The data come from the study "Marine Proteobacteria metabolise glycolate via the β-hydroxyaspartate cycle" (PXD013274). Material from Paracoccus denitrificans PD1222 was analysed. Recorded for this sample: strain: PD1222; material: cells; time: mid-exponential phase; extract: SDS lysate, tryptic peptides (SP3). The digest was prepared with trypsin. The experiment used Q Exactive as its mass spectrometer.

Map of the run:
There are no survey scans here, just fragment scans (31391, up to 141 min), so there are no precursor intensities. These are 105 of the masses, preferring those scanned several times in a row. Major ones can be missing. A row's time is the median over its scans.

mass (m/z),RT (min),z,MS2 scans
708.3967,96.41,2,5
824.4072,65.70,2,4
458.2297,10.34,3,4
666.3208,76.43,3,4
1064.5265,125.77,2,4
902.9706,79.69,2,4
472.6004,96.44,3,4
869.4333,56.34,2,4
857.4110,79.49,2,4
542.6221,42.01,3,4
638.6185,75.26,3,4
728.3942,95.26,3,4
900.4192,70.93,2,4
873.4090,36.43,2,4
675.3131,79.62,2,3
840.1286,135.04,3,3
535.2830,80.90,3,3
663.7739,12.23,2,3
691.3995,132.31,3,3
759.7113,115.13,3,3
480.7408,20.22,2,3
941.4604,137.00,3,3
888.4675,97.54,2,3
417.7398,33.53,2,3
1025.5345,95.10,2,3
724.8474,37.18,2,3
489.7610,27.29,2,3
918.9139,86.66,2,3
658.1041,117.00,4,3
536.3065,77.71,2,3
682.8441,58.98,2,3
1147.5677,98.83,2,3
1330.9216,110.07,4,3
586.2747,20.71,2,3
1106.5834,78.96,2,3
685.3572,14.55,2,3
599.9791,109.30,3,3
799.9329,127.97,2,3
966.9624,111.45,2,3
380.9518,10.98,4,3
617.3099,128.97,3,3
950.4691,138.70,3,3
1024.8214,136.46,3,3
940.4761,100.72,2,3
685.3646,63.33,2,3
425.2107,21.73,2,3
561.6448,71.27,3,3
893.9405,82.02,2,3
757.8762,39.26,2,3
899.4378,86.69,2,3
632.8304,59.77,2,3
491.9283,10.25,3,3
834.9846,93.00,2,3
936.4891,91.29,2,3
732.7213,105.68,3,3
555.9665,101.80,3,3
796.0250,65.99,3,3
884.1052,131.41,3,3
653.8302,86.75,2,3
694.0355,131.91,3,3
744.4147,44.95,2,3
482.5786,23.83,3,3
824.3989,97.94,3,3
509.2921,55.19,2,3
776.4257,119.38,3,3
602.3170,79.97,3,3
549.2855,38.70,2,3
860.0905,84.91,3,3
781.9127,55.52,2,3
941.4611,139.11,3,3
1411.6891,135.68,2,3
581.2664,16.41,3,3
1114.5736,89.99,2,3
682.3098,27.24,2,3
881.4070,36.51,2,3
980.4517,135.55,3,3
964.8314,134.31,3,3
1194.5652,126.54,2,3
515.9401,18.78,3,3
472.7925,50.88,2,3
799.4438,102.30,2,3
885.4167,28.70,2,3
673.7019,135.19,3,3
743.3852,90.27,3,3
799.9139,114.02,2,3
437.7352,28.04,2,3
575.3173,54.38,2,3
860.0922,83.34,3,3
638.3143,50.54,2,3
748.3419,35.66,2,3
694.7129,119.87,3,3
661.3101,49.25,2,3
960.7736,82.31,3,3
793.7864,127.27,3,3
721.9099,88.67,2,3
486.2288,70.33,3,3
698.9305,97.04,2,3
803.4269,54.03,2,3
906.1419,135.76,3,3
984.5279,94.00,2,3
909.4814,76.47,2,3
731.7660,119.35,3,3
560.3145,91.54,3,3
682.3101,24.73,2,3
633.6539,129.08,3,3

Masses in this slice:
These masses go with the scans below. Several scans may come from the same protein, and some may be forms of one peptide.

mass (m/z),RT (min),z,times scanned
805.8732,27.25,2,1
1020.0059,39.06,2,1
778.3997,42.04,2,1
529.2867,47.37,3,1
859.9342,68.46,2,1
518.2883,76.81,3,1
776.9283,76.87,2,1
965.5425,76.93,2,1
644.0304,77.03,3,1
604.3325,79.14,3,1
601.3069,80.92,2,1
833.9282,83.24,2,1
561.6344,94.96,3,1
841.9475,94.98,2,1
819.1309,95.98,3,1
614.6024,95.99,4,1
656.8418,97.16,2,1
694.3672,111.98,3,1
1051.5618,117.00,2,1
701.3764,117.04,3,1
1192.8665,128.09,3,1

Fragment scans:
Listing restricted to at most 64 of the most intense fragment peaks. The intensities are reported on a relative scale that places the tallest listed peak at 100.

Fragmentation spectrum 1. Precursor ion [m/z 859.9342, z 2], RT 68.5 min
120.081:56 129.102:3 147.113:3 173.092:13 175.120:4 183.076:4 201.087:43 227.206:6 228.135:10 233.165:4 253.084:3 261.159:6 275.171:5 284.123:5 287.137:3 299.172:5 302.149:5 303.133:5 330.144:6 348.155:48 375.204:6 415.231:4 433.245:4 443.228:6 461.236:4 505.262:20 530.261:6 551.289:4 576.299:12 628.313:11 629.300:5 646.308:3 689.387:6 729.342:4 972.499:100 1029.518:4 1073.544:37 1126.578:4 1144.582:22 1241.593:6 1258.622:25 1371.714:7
Peptide: EAFLNATPADLATEQK
Estimated probability: 0.99
Alternative assignments: nothing close
From: Inositol-phosphate phosphatase (Pden_4652, A1BB19)
Peak annotations: 120.081 = imm F; 129.102 = y_1-18; 147.113 = y_1; 173.092 = a_2; 183.076 = b_2-18; 201.087 = b_2; 228.135 = int(LN); 233.165 = int(FL-28); 261.159 = int(FL); 275.171 = y_2; 284.123 = int(PAD); 287.137 = int(NAT); 299.172 = int(LNA); 330.144 = b_3-18; 348.155 = b_3; 375.204 = int(FLN); 433.245 = a_4; 443.228 = b_4-18; 461.236 = b_4; 505.262 = y_4; 576.299 = y_5; 628.313 = b_6-18; 629.300 = b_6-17; 689.387 = y_6; 972.499 = y_9; 1073.544 = y_10; 1126.578 = y_11-18; 1144.582 = y_11; 1241.593 = y_12-17; 1258.622 = y_12; 1371.714 = y_13

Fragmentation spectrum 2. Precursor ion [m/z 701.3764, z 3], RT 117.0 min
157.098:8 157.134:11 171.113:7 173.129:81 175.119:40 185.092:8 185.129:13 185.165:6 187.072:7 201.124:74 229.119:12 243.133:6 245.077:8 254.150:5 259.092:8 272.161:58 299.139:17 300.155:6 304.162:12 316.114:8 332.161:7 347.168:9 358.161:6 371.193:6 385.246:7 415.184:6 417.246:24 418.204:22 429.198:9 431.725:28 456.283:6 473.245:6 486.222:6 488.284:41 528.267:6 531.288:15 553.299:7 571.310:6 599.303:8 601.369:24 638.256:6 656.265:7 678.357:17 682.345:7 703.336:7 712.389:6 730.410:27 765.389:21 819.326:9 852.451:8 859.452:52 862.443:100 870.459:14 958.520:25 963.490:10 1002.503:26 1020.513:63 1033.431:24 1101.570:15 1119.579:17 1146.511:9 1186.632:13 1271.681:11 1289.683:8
Peptide: SLALADEIGLVGTPSFIAGDR
Estimated probability: 0.99
Alternative assignments: nothing close
From: DSBA oxidoreductase (Pden_3792, A1B8L4)
Peak annotations: 157.098 = int(VG); 157.134 = int(LA-28); 171.113 = int(IG); 173.129 = a_2; 175.119 = y_1; 185.092 = int(PS); 185.129 = int(LA); 187.072 = int(AD); 201.124 = b_2; 243.133 = int(EI); 245.077 = int(DE); 254.150 = b_3-18; 272.161 = b_3; 300.155 = int(LAD); 316.114 = int(ADE); 332.161 = int(PSF); 347.168 = y_3; 358.161 = int(DEI); 371.193 = int(ALAD); 385.246 = b_4; 415.184 = int(DEIG); 418.204 = y_4; 429.198 = int(LADE); 431.725 = y_8^2; 456.283 = b_5; 473.245 = y_9-18^2; 531.288 = y_5; 553.299 = b_6-18; 571.310 = b_6; 678.357 = y_6; 682.345 = b_7-18; 765.389 = y_7; 852.451 = b_9-18; 862.443 = y_8; 870.459 = b_9; 963.490 = y_9; 1002.503 = y_10-18; 1020.513 = y_10; 1101.570 = y_11-18; 1119.579 = y_11; 1271.681 = y_13-18; 1289.683 = y_13

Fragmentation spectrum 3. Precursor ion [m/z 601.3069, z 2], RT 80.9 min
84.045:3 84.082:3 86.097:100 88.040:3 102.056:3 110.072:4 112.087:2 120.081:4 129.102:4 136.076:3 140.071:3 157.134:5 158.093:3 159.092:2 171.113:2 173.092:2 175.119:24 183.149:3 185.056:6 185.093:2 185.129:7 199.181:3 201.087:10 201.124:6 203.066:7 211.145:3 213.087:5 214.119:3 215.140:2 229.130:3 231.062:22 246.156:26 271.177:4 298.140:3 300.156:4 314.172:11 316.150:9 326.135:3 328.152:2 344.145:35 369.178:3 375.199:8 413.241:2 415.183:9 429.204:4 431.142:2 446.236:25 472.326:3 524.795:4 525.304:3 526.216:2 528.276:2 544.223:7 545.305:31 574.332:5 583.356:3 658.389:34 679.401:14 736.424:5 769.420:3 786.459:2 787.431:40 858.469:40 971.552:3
Peptide: DDLAELVAEAR
Estimated probability: 0.99
Alternative assignments: nothing close
From: DSBA oxidoreductase (Pden_3792, A1B8L4)
Peak annotations: 84.045 = imm E-18; 86.097 = imm L/I; 88.040 = a_1; 102.056 = imm E; 112.087 = imm R-17; 157.134 = int(LA-28); 158.093 = y_1-17; 171.113 = int(VA); 173.092 = int(AE-28); 175.119 = y_1; 185.129 = int(LA); 201.087 = int(AE); 203.066 = a_2; 229.130 = y_2-17; 231.062 = b_2; 246.156 = y_2; 300.156 = int(DLA); 314.172 = int(LAE); 316.150 = a_3; 326.135 = b_3-18; 344.145 = b_3; 375.199 = y_3; 413.241 = int(AELV); 415.183 = b_4; 446.236 = y_4; 526.216 = b_5-18; 528.276 = y_5-17; 544.223 = b_5; 545.305 = y_5; 658.389 = y_6; 769.420 = y_7-18; 787.431 = y_7; 858.469 = y_8; 971.552 = y_9

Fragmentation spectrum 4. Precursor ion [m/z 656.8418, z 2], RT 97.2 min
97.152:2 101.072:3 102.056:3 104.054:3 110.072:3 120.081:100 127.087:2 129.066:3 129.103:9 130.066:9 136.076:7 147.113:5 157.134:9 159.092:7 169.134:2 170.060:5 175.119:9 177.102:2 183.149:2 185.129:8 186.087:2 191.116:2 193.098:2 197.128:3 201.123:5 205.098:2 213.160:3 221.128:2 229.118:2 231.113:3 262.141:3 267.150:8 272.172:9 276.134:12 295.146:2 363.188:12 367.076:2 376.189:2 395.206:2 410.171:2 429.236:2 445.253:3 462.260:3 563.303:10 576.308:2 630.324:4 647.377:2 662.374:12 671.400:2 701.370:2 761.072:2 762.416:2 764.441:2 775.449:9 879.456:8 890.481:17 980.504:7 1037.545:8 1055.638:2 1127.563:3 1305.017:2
Peptide: AGFFDIVTVTDK
Estimated probability: 0.99
Alternative assignments: nothing close
From: Inositol-phosphate phosphatase (Pden_4652, A1BB19)
Peak annotations: 101.072 = a_2; 120.081 = imm F; 129.066 = b_2; 129.103 = y_1-18; 147.113 = y_1; 177.102 = int(GF-28); 201.123 = int(VT); 205.098 = int(GF); 213.160 = int(IV); 229.118 = int(DI); 262.141 = y_2; 267.150 = int(FF-28); 276.134 = b_3; 295.146 = int(FF); 363.188 = y_3; 376.189 = int(FDI); 410.171 = int(FFD); 429.236 = int(DIVT); 462.260 = y_4; 563.303 = y_5; 662.374 = y_6; 775.449 = y_7; 890.481 = y_8; 1037.545 = y_9

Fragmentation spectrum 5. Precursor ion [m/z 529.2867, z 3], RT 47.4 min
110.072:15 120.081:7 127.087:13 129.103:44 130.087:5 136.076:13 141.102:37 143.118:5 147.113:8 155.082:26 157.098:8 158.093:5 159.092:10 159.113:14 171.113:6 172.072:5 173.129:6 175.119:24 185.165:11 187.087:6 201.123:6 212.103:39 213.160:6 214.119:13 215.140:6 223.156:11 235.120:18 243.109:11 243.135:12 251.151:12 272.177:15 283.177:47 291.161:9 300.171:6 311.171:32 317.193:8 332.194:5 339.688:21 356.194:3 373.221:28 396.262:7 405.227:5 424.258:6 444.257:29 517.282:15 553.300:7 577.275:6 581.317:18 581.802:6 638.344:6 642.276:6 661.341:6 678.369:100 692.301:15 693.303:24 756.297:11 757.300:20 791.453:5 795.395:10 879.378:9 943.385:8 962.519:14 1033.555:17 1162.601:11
Peptide: PGGVLEAGNLPHAPTR
Estimated probability: 0.90
Alternative assignments: nothing close
Peak annotations: 110.072 = imm H; 127.087 = a_2; 129.103 = int(GV-28); 155.082 = b_2; 157.098 = int(GV); 158.093 = y_1-17; 172.072 = int(GN); 175.119 = y_1; 185.165 = int(VL-28); 212.103 = b_3; 213.160 = int(VL); 214.119 = y_4-17^2; 215.140 = int(LE-28); 235.120 = int(PH); 243.109 = int(AGN); 243.135 = int(LE); 283.177 = a_4; 291.161 = y_5^2; 311.171 = b_4; 339.688 = y_6^2; 356.194 = y_3-17; 373.221 = y_3; 396.262 = a_5; 424.258 = b_5; 444.257 = y_4; 517.282 = y_10^2; 553.300 = b_6; 581.317 = y_5; 581.802 = y_11^2; 638.344 = y_12^2; 661.341 = y_6-17; 678.369 = y_6; 791.453 = y_7; 795.395 = b_9; 962.519 = y_9; 1033.555 = y_10; 1162.601 = y_11

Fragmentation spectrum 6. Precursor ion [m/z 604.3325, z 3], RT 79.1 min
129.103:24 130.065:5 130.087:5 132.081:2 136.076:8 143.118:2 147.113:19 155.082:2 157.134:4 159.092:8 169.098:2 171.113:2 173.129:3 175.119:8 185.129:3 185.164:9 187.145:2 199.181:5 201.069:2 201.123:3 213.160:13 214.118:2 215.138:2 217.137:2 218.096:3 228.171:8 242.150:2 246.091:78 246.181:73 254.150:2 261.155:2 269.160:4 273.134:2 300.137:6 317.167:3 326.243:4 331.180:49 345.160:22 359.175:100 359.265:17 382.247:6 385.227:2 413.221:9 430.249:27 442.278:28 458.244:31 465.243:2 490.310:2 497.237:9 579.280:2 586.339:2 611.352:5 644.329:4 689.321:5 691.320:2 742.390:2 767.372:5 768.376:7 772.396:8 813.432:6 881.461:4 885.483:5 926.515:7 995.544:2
Peptide: KSAPQVMALLQSDPGLR
Estimated probability: 0.90
Alternative assignments: nothing close
From: DSBA oxidoreductase (Pden_3792, A1B8L4)
Peak annotations: 175.119 = y_1; 269.160 = b_3-18; 442.278 = y_4; 611.352 = b_6; 742.390 = b_7; 772.396 = y_7; 813.432 = b_8; 885.483 = y_8; 926.515 = b_9

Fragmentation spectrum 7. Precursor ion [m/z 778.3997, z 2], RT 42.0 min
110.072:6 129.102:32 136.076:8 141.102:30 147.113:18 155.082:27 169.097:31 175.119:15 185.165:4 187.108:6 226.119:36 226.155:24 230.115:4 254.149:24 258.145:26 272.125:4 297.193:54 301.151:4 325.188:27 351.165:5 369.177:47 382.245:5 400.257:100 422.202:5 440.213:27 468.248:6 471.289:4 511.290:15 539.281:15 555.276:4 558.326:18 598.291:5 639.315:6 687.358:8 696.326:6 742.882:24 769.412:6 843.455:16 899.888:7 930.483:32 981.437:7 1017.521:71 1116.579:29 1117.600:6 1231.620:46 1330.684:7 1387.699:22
Peptide: APGVDVSSGVESAPGVK
Estimated probability: 0.99
Alternative assignments: nothing close
From: N-(5'-phosphoribosyl)anthranilate isomerase (trpF, A1B8L1)
Peak annotations: 129.102 = y_1-18; 141.102 = a_2; 147.113 = y_1; 155.082 = int(PG); 169.097 = b_2; 187.108 = int(VS); 226.119 = b_3; 254.149 = int(PGV); 272.125 = int(GVD); 297.193 = a_4; 325.188 = b_4; 369.177 = int(PGVD); 382.245 = y_4-18; 400.257 = y_4; 422.202 = b_5-18; 440.213 = b_5; 468.248 = int(PGVDV); 471.289 = y_5; 511.290 = a_6; 539.281 = b_6; 555.276 = int(PGVDVS); 558.326 = y_6; 687.358 = y_7; 742.882 = y_16^2; 769.412 = y_8-17; 843.455 = y_9; 930.483 = y_10; 1017.521 = y_11; 1116.579 = y_12; 1231.620 = y_13; 1330.684 = y_14; 1387.699 = y_15

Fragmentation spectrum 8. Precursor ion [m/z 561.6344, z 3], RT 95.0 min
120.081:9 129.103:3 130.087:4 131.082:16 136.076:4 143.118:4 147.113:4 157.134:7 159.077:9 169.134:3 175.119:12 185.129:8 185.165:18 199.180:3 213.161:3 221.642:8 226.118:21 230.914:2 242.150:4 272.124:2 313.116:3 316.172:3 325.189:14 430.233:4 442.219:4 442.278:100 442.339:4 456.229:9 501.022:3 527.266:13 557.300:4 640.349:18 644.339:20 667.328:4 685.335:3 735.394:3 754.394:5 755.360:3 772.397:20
Against scan 6, the neutral mass is about 128.09 Da lighter. Recurring here: scan 6's y_1, y_4 and y_7. Moved by the same mass: that scan's b_8 to 685.335 (b_7 here).
Peptide: SAPQVMALLQSDPGLR
Estimated probability: 0.90
Alternative assignments: nothing close
From: DSBA oxidoreductase (Pden_3792, A1B8L4)
Peak annotations: 131.082 = a_2; 157.134 = int(AL-28); 159.077 = b_2; 175.119 = y_1; 185.129 = int(AL); 221.642 = y_4^2; 226.118 = int(PQ); 242.150 = int(LQ); 316.172 = int(MAL); 325.189 = int(PQV); 442.278 = y_4; 456.229 = int(PQVM); 527.266 = int(PQVMA); 557.300 = y_5; 640.349 = int(PQVMAL); 644.339 = y_6; 667.328 = b_7-18; 685.335 = b_7; 772.397 = y_7

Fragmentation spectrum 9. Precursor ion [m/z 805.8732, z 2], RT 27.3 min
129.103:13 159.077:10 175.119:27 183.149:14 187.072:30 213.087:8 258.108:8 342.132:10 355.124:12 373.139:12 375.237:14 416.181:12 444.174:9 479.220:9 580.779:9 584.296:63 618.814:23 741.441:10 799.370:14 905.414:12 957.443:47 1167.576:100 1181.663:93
Peptide: DAEGAPIGTGHDDLSR
Estimated probability: 0.90
Alternative assignments: nothing close
From: Inositol-phosphate phosphatase (Pden_4652, A1BB19)
Peak annotations: 159.077 = a_2; 175.119 = y_1; 187.072 = b_2; 258.108 = int(AEG); 355.124 = b_4-18; 373.139 = b_4; 375.237 = y_3; 416.181 = a_5; 444.174 = b_5; 479.220 = y_9^2; 584.296 = y_11^2; 799.370 = y_7; 957.443 = y_9; 1167.576 = y_11

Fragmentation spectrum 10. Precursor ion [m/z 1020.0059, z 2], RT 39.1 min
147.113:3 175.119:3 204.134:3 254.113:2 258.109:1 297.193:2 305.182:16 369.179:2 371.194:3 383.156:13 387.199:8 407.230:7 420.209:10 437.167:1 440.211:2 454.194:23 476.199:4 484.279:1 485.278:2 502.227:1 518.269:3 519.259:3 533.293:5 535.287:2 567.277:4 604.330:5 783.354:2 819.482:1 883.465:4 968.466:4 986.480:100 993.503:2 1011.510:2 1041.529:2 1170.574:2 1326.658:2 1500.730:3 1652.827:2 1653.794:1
Compared with scan 7, the neutral mass is about 483.21 Da heavier. The peaks in common include scan 7's b_5. Moved by the same mass: scan 7's y_4 to 883.465 (y_8 here), y_6 to 1041.529 (y_10 here), y_7 to 1170.574 (y_11 here), y_9 to 1326.658 (y_13 here), y_11 to 1500.730 (y_15 here).
Peptide: APGVDVSSGVESAPGVKDPDR
Estimated probability: 0.90
Alternative assignments: nothing close
From: N-(5'-phosphoribosyl)anthranilate isomerase (trpF, A1B8L1)
Peak annotations: 175.119 = y_1; 387.199 = y_3; 440.211 = b_5; 502.227 = y_4; 883.465 = y_8; 1041.529 = y_10; 1170.574 = y_11; 1326.658 = y_13; 1500.730 = y_15; 1652.827 = b_18

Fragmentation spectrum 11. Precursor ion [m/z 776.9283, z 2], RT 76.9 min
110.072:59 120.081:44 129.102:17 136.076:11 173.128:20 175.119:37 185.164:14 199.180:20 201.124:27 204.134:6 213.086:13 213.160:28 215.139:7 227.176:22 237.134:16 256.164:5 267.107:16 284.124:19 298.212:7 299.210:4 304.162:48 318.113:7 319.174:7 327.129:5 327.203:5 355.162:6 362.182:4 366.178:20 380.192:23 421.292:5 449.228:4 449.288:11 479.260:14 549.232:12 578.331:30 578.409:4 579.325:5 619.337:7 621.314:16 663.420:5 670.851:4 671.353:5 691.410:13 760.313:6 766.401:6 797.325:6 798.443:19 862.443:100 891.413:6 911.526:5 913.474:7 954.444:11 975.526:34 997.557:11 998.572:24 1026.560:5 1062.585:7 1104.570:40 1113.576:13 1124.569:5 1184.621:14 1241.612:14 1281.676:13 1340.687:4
Peptide: LVVHEIPIFGEGSR
Estimated probability: 0.99
Alternative assignments: nothing close
From: DSBA oxidoreductase (Pden_3792, A1B8L4)
Peak annotations: 110.072 = imm H; 120.081 = imm F; 175.119 = y_1; 185.164 = a_2; 213.160 = b_2; 237.134 = int(VH); 267.107 = int(HE); 319.174 = y_3; 362.182 = int(HEI-18); 366.178 = int(VHE); 380.192 = int(HEI); 421.292 = a_4; 449.288 = b_4; 479.260 = y_9-18^2; 578.331 = b_5; 621.314 = y_11^2; 663.420 = a_6; 670.851 = y_12^2; 671.353 = y_12^2 isotope; 691.410 = b_6; 862.443 = y_8; 975.526 = y_9; 1104.570 = y_10; 1241.612 = y_11; 1340.687 = y_12

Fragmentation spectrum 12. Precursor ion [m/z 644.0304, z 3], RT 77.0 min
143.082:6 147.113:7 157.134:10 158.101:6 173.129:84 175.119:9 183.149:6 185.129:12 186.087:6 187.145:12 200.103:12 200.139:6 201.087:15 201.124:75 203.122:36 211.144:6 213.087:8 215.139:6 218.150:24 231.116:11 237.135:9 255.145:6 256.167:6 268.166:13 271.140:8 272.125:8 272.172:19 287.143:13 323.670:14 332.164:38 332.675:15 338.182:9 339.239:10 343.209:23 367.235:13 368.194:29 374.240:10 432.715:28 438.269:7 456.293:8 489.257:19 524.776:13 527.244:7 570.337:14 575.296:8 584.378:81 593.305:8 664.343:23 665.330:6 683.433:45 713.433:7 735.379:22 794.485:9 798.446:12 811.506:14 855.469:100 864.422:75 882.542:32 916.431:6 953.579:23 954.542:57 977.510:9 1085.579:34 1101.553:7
Peptide: HVTPGTAAELAAQVPLGVAK
Estimated probability: 0.99
Alternative assignments: nothing close
From: N-(5'-phosphoribosyl)anthranilate isomerase (trpF, A1B8L1)
Peak annotations: 143.082 = int(AA); 147.113 = y_1; 157.134 = int(LA-28); 183.149 = int(PL-28); 185.129 = int(LA); 200.103 = int(AQ); 200.139 = y_2-18; 201.087 = int(AE); 201.124 = y_2-17; 211.144 = int(PL); 218.150 = y_2; 237.135 = b_2; 256.167 = int(LAA); 268.166 = int(PLG); 271.140 = int(AAQ); 272.125 = int(AAE); 323.670 = b_7-18^2; 332.675 = b_7^2; 338.182 = b_3; 367.235 = int(VPLG); 368.194 = b_8^2; 374.240 = y_4; 432.715 = b_9^2; 438.269 = int(QVPL); 489.257 = b_10^2; 524.776 = b_11^2; 527.244 = int(PGTAAE); 575.296 = b_6-18; 584.378 = y_6; 593.305 = b_6; 664.343 = b_7; 735.379 = b_8; 794.485 = y_8-17; 811.506 = y_8; 864.422 = b_9; 882.542 = y_9; 953.579 = y_10; 977.510 = b_10
Probable co-eluting peptide: SIMVGDLNIAPR, 2+, precursor 643.35. Ions: 175.119 = y_1; 272.172 = y_2; 332.164 = b_3; 343.209 = y_3; 456.293 = y_4; 570.337 = y_5; 798.446 = y_7; 855.469 = y_8; 954.542 = y_9; 1085.579 = y_10

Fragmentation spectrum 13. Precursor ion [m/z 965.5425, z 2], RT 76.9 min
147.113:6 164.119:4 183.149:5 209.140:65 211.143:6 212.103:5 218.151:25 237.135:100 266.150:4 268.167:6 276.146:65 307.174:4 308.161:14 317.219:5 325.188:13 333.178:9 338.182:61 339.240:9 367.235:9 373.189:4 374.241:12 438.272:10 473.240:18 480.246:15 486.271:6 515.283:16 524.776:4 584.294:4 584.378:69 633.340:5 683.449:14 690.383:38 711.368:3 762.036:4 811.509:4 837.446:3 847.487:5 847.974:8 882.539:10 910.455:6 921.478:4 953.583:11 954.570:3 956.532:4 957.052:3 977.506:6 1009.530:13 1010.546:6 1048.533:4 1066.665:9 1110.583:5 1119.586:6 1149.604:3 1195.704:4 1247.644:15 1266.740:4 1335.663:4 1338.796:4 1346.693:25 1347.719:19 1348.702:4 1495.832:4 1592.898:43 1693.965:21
Same neutral mass as scan 12, in a different charge state and at about the same time. Shared peaks include that scan's b_11^2, y_1, y_2, y_4, y_6, y_8, y_9 and y_10.
Peptide: HVTPGTAAELAAQVPLGVAK
Estimated probability: 0.99
Alternative assignments: nothing close
From: N-(5'-phosphoribosyl)anthranilate isomerase (trpF, A1B8L1)
Peak annotations: 147.113 = y_1; 183.149 = int(PL-28); 209.140 = a_2; 211.143 = int(PL); 218.151 = y_2; 237.135 = b_2; 268.167 = int(PLG); 317.219 = y_3; 325.188 = int(QVP); 338.182 = b_3; 367.235 = int(VPLG); 374.241 = y_4; 438.272 = int(QVPL); 480.246 = b_10-18^2; 524.776 = b_11^2; 584.378 = y_6; 683.449 = y_7; 811.509 = y_8; 847.487 = y_18^2; 847.974 = b_18-18^2; 882.539 = y_9; 953.583 = y_10; 956.532 = p-18^2; 977.506 = b_10; 1048.533 = b_11; 1066.665 = y_11; 1119.586 = b_12; 1195.704 = y_12; 1247.644 = b_13; 1266.740 = y_13; 1346.693 = b_14; 1495.832 = y_16; 1592.898 = y_17; 1693.965 = y_18

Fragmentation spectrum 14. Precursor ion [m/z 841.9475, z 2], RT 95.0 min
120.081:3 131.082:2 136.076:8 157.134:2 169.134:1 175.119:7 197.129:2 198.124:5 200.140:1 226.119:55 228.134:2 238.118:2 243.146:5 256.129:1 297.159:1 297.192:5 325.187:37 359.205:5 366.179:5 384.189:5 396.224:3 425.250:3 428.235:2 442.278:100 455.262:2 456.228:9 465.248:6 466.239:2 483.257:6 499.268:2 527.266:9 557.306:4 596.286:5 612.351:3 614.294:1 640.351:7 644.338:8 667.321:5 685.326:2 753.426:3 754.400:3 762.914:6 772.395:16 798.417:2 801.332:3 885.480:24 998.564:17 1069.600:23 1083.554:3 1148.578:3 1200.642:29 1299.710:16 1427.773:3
The same neutral mass as scan 8, at another charge and at about the same time. Recurring here: scan 8's y_1, y_4, y_5, y_6 and y_7.
Peptide: SAPQVMALLQSDPGLR
Estimated probability: 0.99
Alternative assignments: nothing close
From: DSBA oxidoreductase (Pden_3792, A1B8L4)
Peak annotations: 131.082 = a_2; 175.119 = y_1; 198.124 = int(PQ-28); 226.119 = int(PQ); 228.134 = a_3; 238.118 = b_3-18; 256.129 = b_3; 325.187 = int(PQV); 366.179 = b_4-18; 384.189 = b_4; 396.224 = int(APQV); 425.250 = y_4-17; 442.278 = y_4; 455.262 = a_5; 456.228 = int(PQVM); 465.248 = b_5-18; 483.257 = b_5; 527.266 = int(PQVMA); 557.306 = y_5; 596.286 = b_6-18; 614.294 = b_6; 640.351 = int(PQVMAL); 644.338 = y_6; 667.321 = b_7-18; 754.400 = y_14-17^2; 762.914 = y_14^2; 772.395 = y_7; 798.417 = b_8; 885.480 = y_8; 998.564 = y_9; 1069.600 = y_10; 1200.642 = y_11; 1299.710 = y_12; 1427.773 = y_13

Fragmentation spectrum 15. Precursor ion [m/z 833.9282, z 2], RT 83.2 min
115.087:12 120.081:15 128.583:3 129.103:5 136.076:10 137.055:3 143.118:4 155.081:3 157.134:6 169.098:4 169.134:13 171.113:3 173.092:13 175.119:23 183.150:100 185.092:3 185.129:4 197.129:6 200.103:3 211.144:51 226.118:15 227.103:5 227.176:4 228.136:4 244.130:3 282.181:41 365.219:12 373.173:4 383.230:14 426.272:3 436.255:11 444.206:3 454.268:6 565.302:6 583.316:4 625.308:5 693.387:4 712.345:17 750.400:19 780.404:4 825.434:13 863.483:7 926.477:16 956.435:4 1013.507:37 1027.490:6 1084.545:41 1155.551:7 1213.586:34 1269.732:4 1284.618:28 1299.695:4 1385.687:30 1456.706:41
Peptide: PIATAEASTLSTAMFR
Estimated probability: 0.90
Alternative assignments: nothing close
Peak annotations: 120.081 = imm F; 155.081 = int(AT-18); 157.134 = int(IA-28); 173.092 = int(AT); 175.119 = y_1; 183.150 = a_2; 185.129 = int(IA); 211.144 = b_2; 226.118 = int(ATA-18); 244.130 = int(ATA); 282.181 = b_3; 365.219 = b_4-18; 373.173 = int(ATAE); 383.230 = b_4; 426.272 = a_5; 436.255 = b_5-18; 454.268 = b_5; 565.302 = b_6-18; 583.316 = b_6; 625.308 = y_5; 712.345 = y_6; 825.434 = y_7; 926.477 = y_8; 1013.507 = y_9; 1084.545 = y_10; 1213.586 = y_11; 1284.618 = y_12; 1385.687 = y_13; 1456.706 = y_14

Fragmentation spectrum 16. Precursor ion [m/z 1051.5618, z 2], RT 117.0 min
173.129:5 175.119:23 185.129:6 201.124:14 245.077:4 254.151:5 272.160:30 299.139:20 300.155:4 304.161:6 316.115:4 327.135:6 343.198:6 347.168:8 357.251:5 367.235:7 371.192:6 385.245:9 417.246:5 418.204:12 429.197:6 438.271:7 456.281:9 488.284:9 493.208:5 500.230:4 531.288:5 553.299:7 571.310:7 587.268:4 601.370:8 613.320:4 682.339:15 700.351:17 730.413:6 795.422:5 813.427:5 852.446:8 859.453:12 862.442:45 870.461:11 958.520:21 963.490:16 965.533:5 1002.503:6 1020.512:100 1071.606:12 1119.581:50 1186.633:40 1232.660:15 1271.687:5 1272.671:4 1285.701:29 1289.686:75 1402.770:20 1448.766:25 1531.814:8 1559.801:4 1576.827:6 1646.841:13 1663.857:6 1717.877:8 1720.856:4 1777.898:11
The same neutral mass as scan 2, in a different charge state and at about the same time. The peaks in common include that scan's y_3, y_4, y_5, y_8, y_9, y_10, y_11 and y_13.
Peptide: SLALADEIGLVGTPSFIAGDR
Estimated probability: 0.99
Alternative assignments: nothing close
From: DSBA oxidoreductase (Pden_3792, A1B8L4)
Peak annotations: 173.129 = a_2; 175.119 = y_1; 185.129 = int(LA); 201.124 = b_2; 245.077 = int(DE); 254.151 = b_3-18; 272.160 = b_3; 300.155 = int(LAD); 316.115 = int(ADE); 347.168 = y_3; 357.251 = a_4; 367.235 = b_4-18; 371.192 = int(ALAD); 385.245 = b_4; 418.204 = y_4; 429.197 = int(LADE); 438.271 = b_5-18; 456.281 = b_5; 531.288 = y_5; 553.299 = b_6-18; 571.310 = b_6; 682.339 = b_7-18; 700.351 = b_7; 795.422 = b_8-18; 852.446 = b_9-18; 862.442 = y_8; 870.461 = b_9; 963.490 = y_9; 965.533 = b_10-18; 1002.503 = y_10-18; 1020.512 = y_10; 1119.581 = y_11; 1232.660 = y_12; 1271.687 = y_13-18; 1272.671 = y_13-17; 1289.686 = y_13; 1402.770 = y_14; 1531.814 = y_15; 1646.841 = y_16; 1717.877 = y_17

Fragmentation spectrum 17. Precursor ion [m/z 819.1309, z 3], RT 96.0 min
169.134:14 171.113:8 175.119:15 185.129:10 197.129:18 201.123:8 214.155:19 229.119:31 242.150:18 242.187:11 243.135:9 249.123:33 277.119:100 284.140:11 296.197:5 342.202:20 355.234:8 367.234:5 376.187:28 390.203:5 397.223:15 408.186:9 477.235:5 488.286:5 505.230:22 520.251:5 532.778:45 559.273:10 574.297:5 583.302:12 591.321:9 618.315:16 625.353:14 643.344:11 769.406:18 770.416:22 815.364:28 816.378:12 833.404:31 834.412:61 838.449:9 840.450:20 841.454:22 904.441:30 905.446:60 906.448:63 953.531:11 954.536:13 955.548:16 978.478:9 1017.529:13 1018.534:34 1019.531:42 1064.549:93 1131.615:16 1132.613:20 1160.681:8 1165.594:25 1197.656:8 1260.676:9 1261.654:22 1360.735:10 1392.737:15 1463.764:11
Peptide: QILKPWLLAGGLTPENVHEAIR
Estimated probability: 0.90
Alternative assignments: nothing close
From: N-(5'-phosphoribosyl)anthranilate isomerase (trpF, A1B8L1)
Peak annotations: 175.119 = y_1; 214.155 = a_2; 242.150 = b_2; 355.234 = b_3; 397.223 = int(PWL); 488.286 = y_4; 532.778 = y_9^2; 574.297 = y_10-18^2; 583.302 = y_10^2; 838.449 = y_7; 1064.549 = y_9; 1132.613 = b_21-17^2; 1160.681 = b_11-17; 1165.594 = y_10; 1260.676 = y_11-18; 1261.654 = y_11-17; 1392.737 = y_13; 1463.764 = y_14
Probable co-eluting peptide: FEVELIAPIAM[Oxidation]EEK, 2+, precursor 817.92. Ions: 277.119 = b_2; 376.187 = b_3; 505.230 = b_4; 618.315 = b_5; 833.404 = y_7; 904.441 = y_8; 1017.529 = y_9

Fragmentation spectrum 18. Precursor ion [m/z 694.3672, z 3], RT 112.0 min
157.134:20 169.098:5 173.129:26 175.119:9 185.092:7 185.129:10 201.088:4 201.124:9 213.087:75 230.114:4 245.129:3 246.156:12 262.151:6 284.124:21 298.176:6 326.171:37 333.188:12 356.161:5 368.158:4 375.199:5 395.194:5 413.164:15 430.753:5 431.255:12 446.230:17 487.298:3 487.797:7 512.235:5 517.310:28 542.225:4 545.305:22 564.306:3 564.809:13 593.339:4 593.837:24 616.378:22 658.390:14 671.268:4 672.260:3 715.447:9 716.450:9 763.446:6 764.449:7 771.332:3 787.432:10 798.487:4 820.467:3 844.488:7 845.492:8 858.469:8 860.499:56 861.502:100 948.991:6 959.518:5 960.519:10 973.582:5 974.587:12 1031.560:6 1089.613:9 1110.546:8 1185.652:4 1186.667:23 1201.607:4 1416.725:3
Against scan 3, this peptide measures about 879.48 Da heavier. Recurring here: scan 3's y_1, y_2, y_3, y_5, y_6, y_7 and y_8. Moved by the same mass: scan 3's b_2 to 1110.546 (b_10 here).
Peptide: AIFGYLSKDDLAELVAEAR
Estimated probability: 0.99
Alternative assignments: nothing close
From: DSBA oxidoreductase (Pden_3792, A1B8L4)
Peak annotations: 157.134 = a_2; 175.119 = y_1; 185.129 = b_2; 246.156 = y_2; 375.199 = y_3; 545.305 = y_5; 658.390 = y_6; 787.432 = y_7; 858.469 = y_8; 948.991 = y_17^2; 1110.546 = b_10; 1201.607 = y_11; 1416.725 = y_13
Probable co-eluting peptide: SLPDLPFVGAITR, 2+, precursor 693.39. Ions: 201.124 = b_2; 298.176 = b_3; 517.310 = y_5; 616.378 = y_6; 763.446 = y_7; 860.499 = y_8; 973.582 = y_9

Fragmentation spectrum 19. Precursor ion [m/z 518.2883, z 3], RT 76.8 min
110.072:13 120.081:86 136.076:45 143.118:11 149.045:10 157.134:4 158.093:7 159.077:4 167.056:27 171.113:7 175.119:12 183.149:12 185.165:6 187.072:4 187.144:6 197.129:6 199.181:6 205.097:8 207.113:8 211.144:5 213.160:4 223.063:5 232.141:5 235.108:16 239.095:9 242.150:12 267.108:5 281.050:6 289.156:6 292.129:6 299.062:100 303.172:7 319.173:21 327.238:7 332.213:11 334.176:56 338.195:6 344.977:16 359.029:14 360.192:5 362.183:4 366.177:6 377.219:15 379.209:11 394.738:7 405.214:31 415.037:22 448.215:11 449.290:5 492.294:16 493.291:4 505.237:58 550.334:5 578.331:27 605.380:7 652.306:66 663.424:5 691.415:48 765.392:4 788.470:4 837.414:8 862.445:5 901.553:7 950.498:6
The same neutral mass as scan 11, at another charge and at about the same time. Shared peaks include that scan's b_2, b_4, b_5, b_6, y_1, y_3 and y_8.
Peptide: LVVHEIPIFGEGSR
Estimated probability: 0.99
Alternative assignments: nothing close
From: DSBA oxidoreductase (Pden_3792, A1B8L4)
Peak annotations: 110.072 = imm H; 120.081 = imm F; 158.093 = y_1-17; 175.119 = y_1; 185.165 = a_2; 213.160 = b_2; 319.173 = y_3; 366.177 = int(VHE); 394.738 = b_7^2; 448.215 = y_4; 449.290 = b_4; 505.237 = y_5; 550.334 = a_5; 578.331 = b_5; 652.306 = y_6; 663.424 = a_6; 691.415 = b_6; 765.392 = y_7; 788.470 = b_7; 862.445 = y_8; 901.553 = b_8

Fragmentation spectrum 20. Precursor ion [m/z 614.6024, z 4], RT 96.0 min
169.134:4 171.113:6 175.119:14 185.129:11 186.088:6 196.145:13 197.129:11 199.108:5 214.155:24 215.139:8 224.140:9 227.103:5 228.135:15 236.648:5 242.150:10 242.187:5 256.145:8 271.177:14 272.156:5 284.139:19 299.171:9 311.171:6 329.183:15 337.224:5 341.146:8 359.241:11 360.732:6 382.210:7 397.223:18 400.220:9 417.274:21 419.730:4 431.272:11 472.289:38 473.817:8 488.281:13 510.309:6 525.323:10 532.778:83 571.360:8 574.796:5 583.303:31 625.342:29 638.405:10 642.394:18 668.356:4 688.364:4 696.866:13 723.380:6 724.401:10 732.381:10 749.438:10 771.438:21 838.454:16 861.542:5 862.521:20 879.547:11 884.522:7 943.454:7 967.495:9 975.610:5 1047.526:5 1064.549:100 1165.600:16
Same neutral mass as scan 17, at another charge and at about the same time. The peaks in common include that scan's b_2, y_1, y_4, y_7, y_9, y_9^2, y_10 and y_10^2.
Peptide: QILKPWLLAGGLTPENVHEAIR
Estimated probability: 0.99
Alternative assignments: nothing close
From: N-(5'-phosphoribosyl)anthranilate isomerase (trpF, A1B8L1)
Peak annotations: 171.113 = int(GL); 175.119 = y_1; 185.129 = int(LA); 186.088 = int(AGG); 197.129 = int(LT-18); 199.108 = int(TP); 214.155 = a_2; 215.139 = int(LT); 224.140 = b_2-18; 227.103 = int(PE); 228.135 = int(GGL); 242.150 = b_2; 242.187 = int(LK); 256.145 = int(PW-28); 271.177 = y_2-17; 284.139 = int(PW); 299.171 = int(LAGG); 329.183 = int(GGLT); 337.224 = b_3-18; 341.146 = int(PEN); 359.241 = y_3; 397.223 = int(PWL); 419.730 = y_7^2; 431.272 = b_7-18^2; 488.281 = y_4; 510.309 = int(PWLL); 525.323 = int(LKPW); 532.778 = y_9^2; 583.303 = y_10^2; 625.342 = y_5; 668.356 = y_12^2; 696.866 = y_13^2; 723.380 = y_14-18^2; 732.381 = y_14^2; 749.438 = b_6-17; 838.454 = y_7; 861.542 = b_7-18; 862.521 = b_7-17; 879.547 = b_7; 967.495 = y_8; 975.610 = b_8-17; 1047.526 = y_9-17; 1064.549 = y_9; 1165.600 = y_10

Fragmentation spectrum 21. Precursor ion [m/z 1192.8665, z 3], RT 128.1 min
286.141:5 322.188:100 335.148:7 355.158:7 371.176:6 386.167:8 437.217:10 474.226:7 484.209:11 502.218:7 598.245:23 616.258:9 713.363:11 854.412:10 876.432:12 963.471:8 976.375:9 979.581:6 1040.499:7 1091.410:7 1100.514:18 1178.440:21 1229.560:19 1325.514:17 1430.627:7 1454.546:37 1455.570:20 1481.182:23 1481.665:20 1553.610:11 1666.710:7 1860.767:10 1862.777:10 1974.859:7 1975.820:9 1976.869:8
Peptide: DAVFNGPGLPVMGNAQGDAVLVEFSDYNC[Carbamidomethyl]GFC[Carbamidomethyl]R
Estimated probability: 0.90
Alternative assignments: nothing close
From: DSBA oxidoreductase (Pden_3792, A1B8L4)
Peak annotations: 286.141 = b_3; 335.148 = y_2; 854.412 = b_9-17; 976.375 = y_7; 1091.410 = y_8; 1178.440 = y_9; 1325.514 = y_10; 1454.546 = y_11; 1553.610 = y_12; 1666.710 = y_13

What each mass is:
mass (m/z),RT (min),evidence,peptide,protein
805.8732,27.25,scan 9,DAEGAPIGTGHDDLSR,Inositol-phosphate phosphatase (A1BB19)
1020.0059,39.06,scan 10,APGVDVSSGVESAPGVKDPDR,trpF
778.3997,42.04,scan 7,APGVDVSSGVESAPGVK,trpF
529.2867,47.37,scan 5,PGGVLEAGNLPHAPTR,-
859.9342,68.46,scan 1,EAFLNATPADLATEQK,Inositol-phosphate phosphatase (A1BB19)
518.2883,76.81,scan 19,LVVHEIPIFGEGSR,DSBA oxidoreductase (A1B8L4)
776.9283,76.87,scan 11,LVVHEIPIFGEGSR,DSBA oxidoreductase (A1B8L4)
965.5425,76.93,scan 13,HVTPGTAAELAAQVPLGVAK,trpF
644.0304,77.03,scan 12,HVTPGTAAELAAQVPLGVAK,trpF
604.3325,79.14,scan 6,KSAPQVMALLQSDPGLR,DSBA oxidoreductase (A1B8L4)
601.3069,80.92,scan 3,DDLAELVAEAR,DSBA oxidoreductase (A1B8L4)
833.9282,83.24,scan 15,PIATAEASTLSTAMFR,-
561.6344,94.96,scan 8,SAPQVMALLQSDPGLR,DSBA oxidoreductase (A1B8L4)
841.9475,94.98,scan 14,SAPQVMALLQSDPGLR,DSBA oxidoreductase (A1B8L4)
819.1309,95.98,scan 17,QILKPWLLAGGLTPENVHEAIR,trpF
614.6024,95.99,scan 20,QILKPWLLAGGLTPENVHEAIR,trpF
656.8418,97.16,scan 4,AGFFDIVTVTDK,Inositol-phosphate phosphatase (A1BB19)
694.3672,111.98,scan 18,AIFGYLSKDDLAELVAEAR,DSBA oxidoreductase (A1B8L4)
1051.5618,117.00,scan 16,SLALADEIGLVGTPSFIAGDR,DSBA oxidoreductase (A1B8L4)
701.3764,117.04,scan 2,SLALADEIGLVGTPSFIAGDR,DSBA oxidoreductase (A1B8L4)
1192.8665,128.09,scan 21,DAVFNGPGLPVMGNAQGDAVLVEFSDYNC[Carbamidomethyl]GFC[Carbamidomethyl]R,DSBA oxidoreductase (A1B8L4)

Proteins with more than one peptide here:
- Scans 1, 4 and 9: 3 peptides of Inositol-phosphate phosphatase (Pden_4652, A1BB19). These scans cover residues 30-57 and 241-256 of its 283 residues.
- Scans 2, 3, 6, 8, 11, 14, 16, 18, 19 and 21: 7 peptides of DSBA oxidoreductase (Pden_3792, A1B8L4). These scans cover residues 36-99 and 163-202 of its 205 residues.
- Scans 7, 10, 12, 13, 17 and 20: 4 peptides of N-(5'-phosphoribosyl)anthranilate isomerase (trpF, A1B8L1). These scans cover residues 38-57, 157-178 and 182-202 of its 215 residues.